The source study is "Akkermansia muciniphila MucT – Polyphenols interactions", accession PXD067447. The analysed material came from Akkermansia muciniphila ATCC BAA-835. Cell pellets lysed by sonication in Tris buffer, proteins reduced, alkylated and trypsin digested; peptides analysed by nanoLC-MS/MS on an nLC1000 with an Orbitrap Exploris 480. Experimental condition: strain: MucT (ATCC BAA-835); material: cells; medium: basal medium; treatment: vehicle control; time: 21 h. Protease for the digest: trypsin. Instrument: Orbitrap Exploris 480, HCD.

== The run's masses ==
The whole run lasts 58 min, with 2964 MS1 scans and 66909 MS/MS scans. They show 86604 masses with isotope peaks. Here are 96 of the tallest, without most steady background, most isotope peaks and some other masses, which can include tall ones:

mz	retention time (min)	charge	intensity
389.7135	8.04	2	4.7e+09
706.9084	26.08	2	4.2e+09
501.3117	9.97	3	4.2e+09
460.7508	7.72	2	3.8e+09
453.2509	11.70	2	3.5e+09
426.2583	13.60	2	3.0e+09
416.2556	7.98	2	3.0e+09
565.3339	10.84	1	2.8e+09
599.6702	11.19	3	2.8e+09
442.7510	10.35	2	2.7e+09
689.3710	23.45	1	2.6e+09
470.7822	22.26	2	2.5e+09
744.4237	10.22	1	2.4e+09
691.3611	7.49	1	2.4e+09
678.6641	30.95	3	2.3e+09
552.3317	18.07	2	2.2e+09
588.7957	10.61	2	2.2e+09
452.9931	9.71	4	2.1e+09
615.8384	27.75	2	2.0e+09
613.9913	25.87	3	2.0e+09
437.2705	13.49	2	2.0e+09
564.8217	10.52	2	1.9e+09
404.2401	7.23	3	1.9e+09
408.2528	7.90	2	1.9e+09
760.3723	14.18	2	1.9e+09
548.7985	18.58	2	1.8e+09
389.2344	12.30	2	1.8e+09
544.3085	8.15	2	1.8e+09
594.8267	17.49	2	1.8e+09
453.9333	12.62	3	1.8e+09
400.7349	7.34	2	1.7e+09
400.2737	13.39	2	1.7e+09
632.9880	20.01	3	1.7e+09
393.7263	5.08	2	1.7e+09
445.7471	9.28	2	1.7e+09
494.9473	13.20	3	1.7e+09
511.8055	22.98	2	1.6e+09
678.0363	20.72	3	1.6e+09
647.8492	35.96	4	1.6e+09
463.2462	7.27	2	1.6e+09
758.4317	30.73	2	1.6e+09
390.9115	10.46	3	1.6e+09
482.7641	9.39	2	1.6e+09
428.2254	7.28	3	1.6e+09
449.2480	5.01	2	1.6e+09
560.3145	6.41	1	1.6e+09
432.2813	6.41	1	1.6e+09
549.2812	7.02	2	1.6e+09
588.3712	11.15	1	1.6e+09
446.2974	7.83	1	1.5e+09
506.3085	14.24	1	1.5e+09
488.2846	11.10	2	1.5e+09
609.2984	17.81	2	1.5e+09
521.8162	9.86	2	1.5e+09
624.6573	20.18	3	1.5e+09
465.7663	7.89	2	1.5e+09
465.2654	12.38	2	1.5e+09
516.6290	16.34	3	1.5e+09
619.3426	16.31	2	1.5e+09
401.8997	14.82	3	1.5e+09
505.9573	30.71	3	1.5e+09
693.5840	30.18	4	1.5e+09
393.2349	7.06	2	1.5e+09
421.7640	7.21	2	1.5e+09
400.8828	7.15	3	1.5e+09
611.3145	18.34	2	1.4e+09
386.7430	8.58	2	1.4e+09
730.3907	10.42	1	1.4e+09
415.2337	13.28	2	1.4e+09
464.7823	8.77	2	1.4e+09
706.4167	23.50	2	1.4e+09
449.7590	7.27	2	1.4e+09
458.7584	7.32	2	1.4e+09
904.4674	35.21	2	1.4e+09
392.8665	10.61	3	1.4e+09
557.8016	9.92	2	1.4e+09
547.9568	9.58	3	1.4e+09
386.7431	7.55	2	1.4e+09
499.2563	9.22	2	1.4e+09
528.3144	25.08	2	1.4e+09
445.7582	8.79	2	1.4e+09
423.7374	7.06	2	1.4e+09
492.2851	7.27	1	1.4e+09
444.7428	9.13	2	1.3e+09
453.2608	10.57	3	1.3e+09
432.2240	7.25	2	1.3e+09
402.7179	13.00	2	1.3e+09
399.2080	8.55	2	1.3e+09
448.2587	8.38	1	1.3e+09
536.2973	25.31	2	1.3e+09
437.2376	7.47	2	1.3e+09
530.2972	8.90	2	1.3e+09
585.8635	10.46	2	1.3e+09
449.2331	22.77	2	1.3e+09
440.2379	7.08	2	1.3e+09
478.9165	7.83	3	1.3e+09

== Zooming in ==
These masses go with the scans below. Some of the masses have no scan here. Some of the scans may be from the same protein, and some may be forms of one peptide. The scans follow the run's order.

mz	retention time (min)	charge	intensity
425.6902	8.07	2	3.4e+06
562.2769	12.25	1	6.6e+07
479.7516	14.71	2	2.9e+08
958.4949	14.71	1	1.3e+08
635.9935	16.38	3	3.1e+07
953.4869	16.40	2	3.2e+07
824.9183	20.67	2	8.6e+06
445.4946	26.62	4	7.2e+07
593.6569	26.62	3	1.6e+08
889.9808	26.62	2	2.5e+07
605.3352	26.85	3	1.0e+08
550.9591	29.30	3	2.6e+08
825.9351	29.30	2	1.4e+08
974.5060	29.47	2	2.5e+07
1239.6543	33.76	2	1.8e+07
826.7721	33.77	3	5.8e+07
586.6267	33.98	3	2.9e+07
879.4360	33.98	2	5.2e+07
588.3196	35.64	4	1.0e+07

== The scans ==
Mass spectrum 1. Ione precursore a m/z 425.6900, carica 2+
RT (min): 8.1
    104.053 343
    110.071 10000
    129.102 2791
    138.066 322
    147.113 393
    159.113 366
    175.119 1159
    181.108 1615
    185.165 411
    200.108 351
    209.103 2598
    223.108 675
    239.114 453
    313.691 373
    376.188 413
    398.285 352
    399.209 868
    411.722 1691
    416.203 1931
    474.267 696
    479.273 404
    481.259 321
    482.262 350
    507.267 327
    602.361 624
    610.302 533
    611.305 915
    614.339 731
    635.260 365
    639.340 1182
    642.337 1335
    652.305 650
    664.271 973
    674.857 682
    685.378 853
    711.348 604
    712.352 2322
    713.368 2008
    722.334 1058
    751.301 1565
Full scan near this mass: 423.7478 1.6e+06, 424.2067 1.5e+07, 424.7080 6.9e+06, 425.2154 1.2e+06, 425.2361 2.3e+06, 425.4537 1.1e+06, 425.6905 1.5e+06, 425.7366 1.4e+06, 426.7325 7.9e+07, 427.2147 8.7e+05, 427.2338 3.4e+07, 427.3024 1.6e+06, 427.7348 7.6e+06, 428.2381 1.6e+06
Candidate peptides: {"VSGDMEGR": "70%"}
Protein: Small ribosomal subunit protein uS5 (rpsE, A0A2N8I790), if the peptide is right
Fragment assignments:
mz,ion
104.053,imm M
159.113,a_2
175.119,y_1
664.271,y_6
751.301,y_7

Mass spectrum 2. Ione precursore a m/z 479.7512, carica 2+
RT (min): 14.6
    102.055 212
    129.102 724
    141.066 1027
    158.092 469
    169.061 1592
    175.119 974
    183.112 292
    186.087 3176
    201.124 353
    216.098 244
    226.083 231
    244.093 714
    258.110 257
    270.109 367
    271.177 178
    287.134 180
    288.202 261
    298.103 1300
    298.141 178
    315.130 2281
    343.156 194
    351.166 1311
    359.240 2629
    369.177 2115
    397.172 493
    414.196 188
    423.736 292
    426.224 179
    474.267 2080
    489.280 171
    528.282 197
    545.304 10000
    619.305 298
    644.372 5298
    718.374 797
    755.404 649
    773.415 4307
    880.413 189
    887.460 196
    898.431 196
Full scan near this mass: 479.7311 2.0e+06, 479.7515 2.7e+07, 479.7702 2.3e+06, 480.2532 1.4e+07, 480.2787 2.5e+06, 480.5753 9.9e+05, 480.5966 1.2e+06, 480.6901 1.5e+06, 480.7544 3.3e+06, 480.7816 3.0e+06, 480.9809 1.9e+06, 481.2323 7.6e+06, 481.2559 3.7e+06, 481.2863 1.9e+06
Candidate peptides: {"ANEVADAIR": "99%"}
Protein: Small ribosomal subunit protein uS5 (rpsE, A0A2N8I790)
Fragment assignments:
mz,ion
102.055,imm E
158.092,a_2
169.061,b_2-17
175.119,y_1
186.087,b_2
216.098,int NE-28
226.083,int NE-18
244.093,int NE
258.110,int ADA
271.177,y_2-17
287.134,a_3
288.202,y_2
298.103,b_3-17
315.130,b_3
359.240,y_3
397.172,b_4-17
414.196,b_4
474.267,y_4
528.282,y_5-17
545.304,y_5
644.372,y_6
755.404,y_7-18
773.415,y_7
887.460,y_8

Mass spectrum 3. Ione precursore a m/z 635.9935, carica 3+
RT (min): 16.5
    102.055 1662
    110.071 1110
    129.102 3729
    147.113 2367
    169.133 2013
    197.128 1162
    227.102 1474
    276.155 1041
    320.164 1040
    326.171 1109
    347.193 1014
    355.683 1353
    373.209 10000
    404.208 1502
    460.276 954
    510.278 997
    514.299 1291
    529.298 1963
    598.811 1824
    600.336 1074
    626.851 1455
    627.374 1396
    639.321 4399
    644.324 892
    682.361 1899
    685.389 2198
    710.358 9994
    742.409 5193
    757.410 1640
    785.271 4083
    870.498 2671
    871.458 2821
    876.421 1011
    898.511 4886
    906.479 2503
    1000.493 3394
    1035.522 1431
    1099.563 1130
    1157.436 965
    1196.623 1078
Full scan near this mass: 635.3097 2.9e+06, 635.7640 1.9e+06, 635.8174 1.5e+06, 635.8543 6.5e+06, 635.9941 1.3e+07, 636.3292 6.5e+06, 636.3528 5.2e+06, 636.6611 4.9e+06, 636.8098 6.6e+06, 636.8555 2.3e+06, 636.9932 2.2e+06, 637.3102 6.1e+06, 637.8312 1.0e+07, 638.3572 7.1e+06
Candidate peptides: {"RGPQAEAPVEEGPQLAEK": "99%"}
Protein: Small ribosomal subunit protein uS5 (rpsE, A0A2N8I790)
Fragment assignments:
mz,ion
102.055,imm E
129.102,y_1-18
147.113,y_1
169.133,int PV-28
197.128,int PV
276.155,y_2
320.164,b_6^2
326.171,int PVE
347.193,y_3
355.683,b_7^2
404.208,b_8^2
460.276,y_4
510.278,b_5
598.811,y_11^2
639.321,b_6
682.361,a_7
685.389,y_6
710.358,b_7
742.409,y_7
871.458,y_8
906.479,b_9
1000.493,y_9
1035.522,b_10
1099.563,y_10
1196.623,y_11
Apparently also in the isolation window: AGGSKLLDGVPEK (2+), giving y_3 373.209, b_6 514.299, y_5 529.298, y_6 644.324, y_7 757.410, y_8 870.498

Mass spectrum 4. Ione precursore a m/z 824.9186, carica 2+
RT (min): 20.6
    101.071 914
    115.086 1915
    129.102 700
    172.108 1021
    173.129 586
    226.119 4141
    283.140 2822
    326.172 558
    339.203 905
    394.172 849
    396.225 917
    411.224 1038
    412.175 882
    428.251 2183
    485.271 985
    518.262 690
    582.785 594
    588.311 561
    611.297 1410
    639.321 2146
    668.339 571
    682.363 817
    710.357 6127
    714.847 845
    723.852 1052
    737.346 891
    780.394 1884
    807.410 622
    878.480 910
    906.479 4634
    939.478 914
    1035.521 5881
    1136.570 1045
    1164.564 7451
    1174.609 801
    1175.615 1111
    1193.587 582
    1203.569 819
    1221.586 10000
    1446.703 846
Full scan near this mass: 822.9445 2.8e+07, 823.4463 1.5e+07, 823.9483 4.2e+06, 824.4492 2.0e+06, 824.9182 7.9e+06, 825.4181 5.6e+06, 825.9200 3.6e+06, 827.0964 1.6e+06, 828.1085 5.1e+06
Relative to scan 3, this peptide measures about 257.14 Da lighter. Shared peaks include scan 3's b_6, b_7, b_9 and b_10. Moved by the same mass: scan 3's y_6 to 428.251 (y_4 here), y_7 to 485.271 (y_5 here), y_11 to 939.478 (y_9 here).
Candidate peptides: {"RGPQAEAPVEEGPQLA": "99%"}
Protein: Small ribosomal subunit protein uS5 (rpsE, A0A2N8I790)
Fragment assignments:
mz,ion
101.071,imm Q
226.119,int PQ
283.140,int GPQ
326.172,int PVE
339.203,int PQL
396.225,int GPQL
411.224,y_4-17
428.251,y_4
485.271,y_5
518.262,b_10^2
582.785,b_11^2
611.297,b_12^2
639.321,b_6
682.363,a_7
710.357,b_7
714.847,b_14-18^2
723.852,b_14^2
780.394,b_15^2
807.410,b_8
878.480,a_9
906.479,b_9
939.478,y_9
1035.521,b_10
1136.570,a_11
1164.564,b_11
1193.587,a_12
1203.569,b_12-18
1221.586,b_12
1446.703,b_14

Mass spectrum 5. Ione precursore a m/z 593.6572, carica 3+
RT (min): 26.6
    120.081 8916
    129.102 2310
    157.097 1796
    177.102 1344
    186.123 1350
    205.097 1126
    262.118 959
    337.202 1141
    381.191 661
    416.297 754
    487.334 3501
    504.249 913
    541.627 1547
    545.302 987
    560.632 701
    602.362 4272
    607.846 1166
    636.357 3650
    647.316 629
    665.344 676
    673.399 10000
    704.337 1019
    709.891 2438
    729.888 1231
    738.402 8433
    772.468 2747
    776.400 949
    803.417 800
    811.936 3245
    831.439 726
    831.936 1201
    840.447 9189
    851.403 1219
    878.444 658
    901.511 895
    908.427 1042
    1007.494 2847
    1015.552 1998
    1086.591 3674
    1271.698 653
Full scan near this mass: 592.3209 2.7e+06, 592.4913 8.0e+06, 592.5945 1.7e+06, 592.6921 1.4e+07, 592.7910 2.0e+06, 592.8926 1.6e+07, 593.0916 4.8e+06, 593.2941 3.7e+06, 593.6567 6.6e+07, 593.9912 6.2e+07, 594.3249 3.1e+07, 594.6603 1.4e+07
Candidate peptides: {"VGFGFGKANEVADAIRK": "99%"}
Protein: Small ribosomal subunit protein uS5 (rpsE, A0A2N8I790)
Fragment assignments:
mz,ion
120.081,imm F
129.102,a_2
157.097,b_2
177.102,int GF-28
186.123,int GK
205.097,int GF
262.118,int GFG
337.202,y_6^2
416.297,y_3
487.334,y_4
504.249,b_10^2
541.627,y_15^3
560.632,y_16^3
602.362,y_5
607.846,y_11^2
636.357,y_12^2
673.399,y_6
709.891,y_13^2
729.888,y_14-17^2
738.402,y_14^2
772.468,y_7
803.417,y_15-17^2
811.936,y_15^2
831.439,y_16-18^2
831.936,y_16-17^2
840.447,y_16^2
878.444,b_9
901.511,y_8
1007.494,b_10
1015.552,y_9
1086.591,y_10
1271.698,y_12

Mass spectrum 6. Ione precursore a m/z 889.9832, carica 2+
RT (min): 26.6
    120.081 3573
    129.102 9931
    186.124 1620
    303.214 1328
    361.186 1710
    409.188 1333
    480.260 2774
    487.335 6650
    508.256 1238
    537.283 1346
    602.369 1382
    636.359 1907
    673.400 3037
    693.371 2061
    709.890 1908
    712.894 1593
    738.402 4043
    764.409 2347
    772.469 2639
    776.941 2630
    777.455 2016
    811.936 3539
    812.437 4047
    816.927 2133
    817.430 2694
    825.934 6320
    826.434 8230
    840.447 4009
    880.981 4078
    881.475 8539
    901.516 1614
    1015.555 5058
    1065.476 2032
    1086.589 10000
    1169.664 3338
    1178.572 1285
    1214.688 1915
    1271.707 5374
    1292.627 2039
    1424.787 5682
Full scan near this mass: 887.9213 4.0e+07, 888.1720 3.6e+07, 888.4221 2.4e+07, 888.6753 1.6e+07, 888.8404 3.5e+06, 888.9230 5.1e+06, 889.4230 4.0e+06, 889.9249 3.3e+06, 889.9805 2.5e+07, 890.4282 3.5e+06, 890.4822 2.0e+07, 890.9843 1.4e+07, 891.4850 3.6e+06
The same neutral mass as scan 5, in a different charge state and at about the same time. Recurring here: that scan's y_9, y_10, y_12, y_12^2, y_13^2, y_14^2, y_15^2 and y_16^2.
Candidate peptides: {"VGFGFGKANEVADAIRK": "99%"}
Protein: Small ribosomal subunit protein uS5 (rpsE, A0A2N8I790)
Fragment assignments:
mz,ion
120.081,imm F
129.102,a_2
186.124,int GK
303.214,y_2
361.186,b_4
409.188,int GFGF
480.260,a_5
487.335,y_4
508.256,b_5
636.359,y_12^2
673.400,y_6
693.371,b_7
709.890,y_13^2
738.402,y_14^2
764.409,b_8
772.469,y_7
811.936,y_15^2
812.437,y_15^2 iso1
816.927,b_16^2
817.430,b_16^2 iso1
840.447,y_16^2
880.981,parent-18^2
881.475,parent-17^2
901.516,y_8
1015.555,y_9
1086.589,y_10
1214.688,y_11
1271.707,y_12
1292.627,b_13

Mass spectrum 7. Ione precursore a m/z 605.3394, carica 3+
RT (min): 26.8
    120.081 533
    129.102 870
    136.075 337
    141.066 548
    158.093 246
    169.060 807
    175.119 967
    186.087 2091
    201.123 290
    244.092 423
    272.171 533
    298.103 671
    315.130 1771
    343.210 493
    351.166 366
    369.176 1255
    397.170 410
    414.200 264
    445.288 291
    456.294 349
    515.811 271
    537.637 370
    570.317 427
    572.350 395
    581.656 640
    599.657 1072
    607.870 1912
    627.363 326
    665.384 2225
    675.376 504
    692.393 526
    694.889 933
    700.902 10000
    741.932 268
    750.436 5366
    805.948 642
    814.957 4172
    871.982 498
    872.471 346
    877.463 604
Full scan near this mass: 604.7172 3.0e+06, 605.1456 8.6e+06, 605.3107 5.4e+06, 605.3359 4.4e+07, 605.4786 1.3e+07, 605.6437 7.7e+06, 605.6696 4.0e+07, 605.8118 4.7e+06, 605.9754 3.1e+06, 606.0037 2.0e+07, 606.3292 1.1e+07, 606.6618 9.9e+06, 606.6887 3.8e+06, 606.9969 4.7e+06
Relative to scan 2, the neutral mass is about 855.51 Da heavier. Recurring here: that scan's b_2, b_3, b_4 and y_1.
Candidate peptides: {"ANEVADAIRKATEAAKR": "90%"}
Protein: Small ribosomal subunit protein uS5 (rpsE, A0A2N8I790)
Fragment assignments:
mz,ion
158.093,a_2
169.060,b_2-17
175.119,y_1
186.087,b_2
244.092,int NE
298.103,b_3-17
315.130,b_3
397.170,b_4-17
414.200,b_4
445.288,y_4
515.811,y_9^2
570.317,b_11^2
572.350,y_10^2
581.656,y_16^3
599.657,parent-17^3
607.870,y_11^2
665.384,y_12^2
675.376,y_6
692.393,y_13-17^2
700.902,y_13^2
750.436,y_14^2
805.948,y_15-18^2
814.957,y_15^2
871.982,y_16^2

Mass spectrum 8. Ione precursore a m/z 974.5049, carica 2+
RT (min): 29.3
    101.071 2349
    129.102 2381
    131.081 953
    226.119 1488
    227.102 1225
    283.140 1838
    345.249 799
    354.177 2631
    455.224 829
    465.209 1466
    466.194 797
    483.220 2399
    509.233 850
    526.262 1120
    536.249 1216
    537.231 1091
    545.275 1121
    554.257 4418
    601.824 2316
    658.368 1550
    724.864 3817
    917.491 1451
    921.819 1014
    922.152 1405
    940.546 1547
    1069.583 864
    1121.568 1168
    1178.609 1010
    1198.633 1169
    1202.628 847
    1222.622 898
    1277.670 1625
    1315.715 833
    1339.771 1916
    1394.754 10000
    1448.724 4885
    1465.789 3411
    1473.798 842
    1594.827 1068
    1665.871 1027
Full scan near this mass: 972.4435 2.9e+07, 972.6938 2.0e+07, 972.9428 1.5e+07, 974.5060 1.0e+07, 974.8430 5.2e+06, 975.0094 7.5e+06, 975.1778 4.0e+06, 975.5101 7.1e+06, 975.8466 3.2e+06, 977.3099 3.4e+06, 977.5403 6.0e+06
Candidate peptides: {"GPQAEAPVEEGPQLAEKVV": "90%"}
Protein: Small ribosomal subunit protein uS5 (rpsE, A0A2N8I790)
Fragment assignments:
mz,ion
101.071,imm Q
226.119,int PQ
283.140,b_3
345.249,y_3
354.177,b_4
455.224,a_5
465.209,b_5-18
466.194,b_5-17
483.220,b_5
526.262,a_6
536.249,b_6-18
537.231,b_6-17
554.257,b_6
940.546,y_9
1069.583,y_10
1198.633,y_11
1394.754,y_13
1465.789,y_14
1594.827,y_15
1665.871,y_16

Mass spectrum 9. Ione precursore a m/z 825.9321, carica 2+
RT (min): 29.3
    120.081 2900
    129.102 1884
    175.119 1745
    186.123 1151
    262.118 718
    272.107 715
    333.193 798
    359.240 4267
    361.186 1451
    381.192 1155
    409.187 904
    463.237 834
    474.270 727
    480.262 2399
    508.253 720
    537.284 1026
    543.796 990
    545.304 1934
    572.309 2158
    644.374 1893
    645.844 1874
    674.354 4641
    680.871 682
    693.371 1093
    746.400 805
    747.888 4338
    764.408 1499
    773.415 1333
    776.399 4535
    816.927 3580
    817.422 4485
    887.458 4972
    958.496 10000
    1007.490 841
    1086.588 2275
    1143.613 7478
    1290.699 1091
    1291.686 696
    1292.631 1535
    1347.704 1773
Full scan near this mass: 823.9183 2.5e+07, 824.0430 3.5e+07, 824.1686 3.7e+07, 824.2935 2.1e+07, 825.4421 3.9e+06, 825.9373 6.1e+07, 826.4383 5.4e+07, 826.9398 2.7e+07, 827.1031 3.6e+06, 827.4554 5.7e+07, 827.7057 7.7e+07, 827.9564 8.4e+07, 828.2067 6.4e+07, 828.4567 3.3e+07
Against scan 5, this peptide measures about 128.10 Da lighter. Recurring here: that scan's b_10. Moved by the same mass: scan 5's y_4 to 359.240 (y_3 here), y_5 to 474.270 (y_4 here), y_6 to 545.304 (y_5 here), y_7 to 644.374 (y_6 here), y_8 to 773.415 (y_7 here).
Candidate peptides: {"VGFGFGKANEVADAIR": "99%"}
Protein: Small ribosomal subunit protein uS5 (rpsE, A0A2N8I790)
Fragment assignments:
mz,ion
120.081,imm F
129.102,a_2
175.119,y_1
186.123,int GK
262.118,int GFG
333.193,a_4
359.240,y_3
361.186,b_4
409.187,int GFGF
474.270,y_4
480.262,a_5
508.253,b_5
543.796,y_10^2
545.304,y_5
572.309,y_11^2
644.374,y_6
645.844,y_12^2
674.354,y_13^2
693.371,b_7
746.400,b_8-18
747.888,y_14^2
764.408,b_8
773.415,y_7
776.399,y_15^2
816.927,parent-18^2
817.422,parent-17^2
887.458,y_8
958.496,y_9
1007.490,b_10
1086.588,y_10
1143.613,y_11
1292.631,b_13
1347.704,y_13

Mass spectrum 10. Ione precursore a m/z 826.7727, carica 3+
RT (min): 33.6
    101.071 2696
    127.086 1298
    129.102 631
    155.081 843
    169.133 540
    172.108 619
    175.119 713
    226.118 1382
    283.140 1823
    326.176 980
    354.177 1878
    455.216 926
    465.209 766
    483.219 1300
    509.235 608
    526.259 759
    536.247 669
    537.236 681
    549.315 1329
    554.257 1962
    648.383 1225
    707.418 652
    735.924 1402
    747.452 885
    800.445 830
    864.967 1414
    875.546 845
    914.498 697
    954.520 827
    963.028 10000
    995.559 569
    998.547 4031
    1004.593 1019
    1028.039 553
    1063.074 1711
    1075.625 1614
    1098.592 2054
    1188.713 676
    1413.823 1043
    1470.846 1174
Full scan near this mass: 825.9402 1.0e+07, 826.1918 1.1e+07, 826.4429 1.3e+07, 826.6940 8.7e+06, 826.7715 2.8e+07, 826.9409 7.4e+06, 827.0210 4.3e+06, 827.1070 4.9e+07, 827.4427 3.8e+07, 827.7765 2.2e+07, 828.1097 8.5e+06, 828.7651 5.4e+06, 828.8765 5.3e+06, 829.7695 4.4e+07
Relative to scan 8, the neutral mass is about 530.30 Da heavier. Recurring here: scan 8's b_3, b_4, b_5 and b_6. Moved by the same mass: scan 8's y_3 to 875.546 (y_7 here), y_9 to 1470.846 (y_13 here).
Candidate peptides: {"GPQAEAPVEEGPQLAEKVVFINR": "99%"}
Protein: Small ribosomal subunit protein uS5 (rpsE, A0A2N8I790)
Fragment assignments:
mz,ion
101.071,imm Q
127.086,a_2
155.081,b_2
175.119,y_1
226.118,int PQ
283.140,b_3
354.177,b_4
455.216,int PVEE
465.209,b_5-18
483.219,b_5
526.259,a_6
536.247,b_6-18
537.236,b_6-17
549.315,y_4
554.257,b_6
648.383,y_5
707.418,y_12^2
735.924,y_13^2
747.452,y_6
800.445,y_14^2
864.967,y_15^2
875.546,y_7
914.498,y_16^2
954.520,y_17-17^2
963.028,y_17^2
998.547,y_18^2
1004.593,y_8
1063.074,y_19^2
1075.625,y_9
1098.592,y_20^2
1188.713,y_10
1413.823,y_12
1470.846,y_13

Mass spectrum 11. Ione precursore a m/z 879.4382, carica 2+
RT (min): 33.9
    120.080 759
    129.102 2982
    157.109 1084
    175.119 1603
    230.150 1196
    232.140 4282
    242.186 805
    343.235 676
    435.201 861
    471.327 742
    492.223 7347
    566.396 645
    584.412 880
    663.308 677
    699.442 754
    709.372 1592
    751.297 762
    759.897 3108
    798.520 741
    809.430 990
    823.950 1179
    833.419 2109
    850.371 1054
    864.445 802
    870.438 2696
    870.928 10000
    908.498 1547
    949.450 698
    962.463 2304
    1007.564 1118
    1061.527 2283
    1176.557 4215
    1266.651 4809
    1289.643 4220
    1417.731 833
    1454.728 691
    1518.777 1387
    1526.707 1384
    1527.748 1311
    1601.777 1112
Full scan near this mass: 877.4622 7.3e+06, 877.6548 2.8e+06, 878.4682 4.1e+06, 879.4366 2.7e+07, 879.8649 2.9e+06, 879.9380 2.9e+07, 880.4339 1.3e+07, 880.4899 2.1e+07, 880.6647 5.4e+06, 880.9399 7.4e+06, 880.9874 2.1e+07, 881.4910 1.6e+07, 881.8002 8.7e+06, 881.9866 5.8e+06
Candidate peptides: {"RFSFSALVVSGDMEGR": "90%"}
Protein: Small ribosomal subunit protein uS5 (rpsE, A0A2N8I790)
Fragment assignments:
mz,ion
120.080,imm F
157.109,y_1-18
175.119,y_1
232.140,y_2
492.223,y_4
751.297,y_7
809.430,b_7
850.371,y_8
870.438,parent-18^2
870.928,parent-17^2
908.498,b_8
949.450,y_9
1007.564,b_9
1266.651,b_12
1601.777,y_15

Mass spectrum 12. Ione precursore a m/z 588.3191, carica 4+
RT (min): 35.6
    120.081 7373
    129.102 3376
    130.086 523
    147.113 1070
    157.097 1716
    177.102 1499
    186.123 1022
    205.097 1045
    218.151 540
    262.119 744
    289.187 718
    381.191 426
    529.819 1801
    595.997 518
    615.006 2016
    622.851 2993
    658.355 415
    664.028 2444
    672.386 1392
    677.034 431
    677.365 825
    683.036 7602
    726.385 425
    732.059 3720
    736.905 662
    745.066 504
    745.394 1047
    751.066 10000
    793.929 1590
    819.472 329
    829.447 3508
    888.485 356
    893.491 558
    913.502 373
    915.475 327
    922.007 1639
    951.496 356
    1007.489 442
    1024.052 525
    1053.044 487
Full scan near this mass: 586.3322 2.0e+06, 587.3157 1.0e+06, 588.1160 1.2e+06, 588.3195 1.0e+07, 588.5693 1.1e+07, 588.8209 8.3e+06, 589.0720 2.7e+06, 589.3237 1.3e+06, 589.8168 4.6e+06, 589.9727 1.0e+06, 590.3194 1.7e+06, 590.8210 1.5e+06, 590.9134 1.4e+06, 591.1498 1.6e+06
Relative to scan 5, this peptide measures about 571.30 Da heavier. Recurring here: scan 5's b_2 and b_10. Moved by the same mass, divided by the ion's charge: that scan's y_6^2 to 622.851 (y_12^2 here), y_11^2 to 893.491 (y_17^2 here), y_12^2 to 922.007 (y_18^2 here), y_14^2 to 1024.052 (y_20^2 here), y_15^3 to 732.059 (y_21^3 here).
Candidate peptides: {"VGFGFGKANEVADAIRKATEAAK": "99%"}
Protein: Small ribosomal subunit protein uS5 (rpsE, A0A2N8I790)
Fragment assignments:
mz,ion
120.081,imm F
129.102,a_2
130.086,y_1-17
147.113,y_1
157.097,b_2
177.102,int GF-28
186.123,int GK
205.097,int GF
218.151,y_2
262.119,int GFG
289.187,y_3
529.819,y_10^2
595.997,y_17^3
615.006,y_18^3
622.851,y_12^2
664.028,y_19^3
672.386,y_13^2
683.036,y_20^3
732.059,y_21^3
736.905,y_14^2
751.066,y_22^3
793.929,y_15^2
829.447,y_16^2
893.491,y_17^2
922.007,y_18^2
1007.489,b_10
1024.052,y_20^2

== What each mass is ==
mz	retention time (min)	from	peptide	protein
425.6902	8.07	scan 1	VSGDMEGR (uncertain)	rpsE, if the peptide is right
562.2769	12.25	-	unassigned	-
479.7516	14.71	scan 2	ANEVADAIR	rpsE
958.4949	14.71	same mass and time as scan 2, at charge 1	ANEVADAIR	rpsE
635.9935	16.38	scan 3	RGPQAEAPVEEGPQLAEK	rpsE
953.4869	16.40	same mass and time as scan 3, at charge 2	RGPQAEAPVEEGPQLAEK	rpsE
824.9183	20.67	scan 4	RGPQAEAPVEEGPQLA	rpsE
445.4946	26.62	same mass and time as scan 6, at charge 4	VGFGFGKANEVADAIRK	rpsE
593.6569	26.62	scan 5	VGFGFGKANEVADAIRK	rpsE
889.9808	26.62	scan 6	VGFGFGKANEVADAIRK	rpsE
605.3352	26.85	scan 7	ANEVADAIRKATEAAKR	rpsE
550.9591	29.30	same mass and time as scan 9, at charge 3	VGFGFGKANEVADAIR	rpsE
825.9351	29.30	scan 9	VGFGFGKANEVADAIR	rpsE
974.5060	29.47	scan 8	GPQAEAPVEEGPQLAEKVV	rpsE
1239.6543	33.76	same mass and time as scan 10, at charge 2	GPQAEAPVEEGPQLAEKVVFINR	rpsE
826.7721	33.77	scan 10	GPQAEAPVEEGPQLAEKVVFINR	rpsE
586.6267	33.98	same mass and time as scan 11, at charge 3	RFSFSALVVSGDMEGR	rpsE
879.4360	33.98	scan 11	RFSFSALVVSGDMEGR	rpsE
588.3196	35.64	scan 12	VGFGFGKANEVADAIRKATEAAK	rpsE

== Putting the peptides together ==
- Scans 2, 3, 4, 5, 6, 7, 8, 9, 10, 11 and 12: 10 peptides of Small ribosomal subunit protein uS5 (rpsE, A0A2N8I790). These scans cover residues 52-75 and 85-124 of its 220 residues. Scan 1 may belong here too.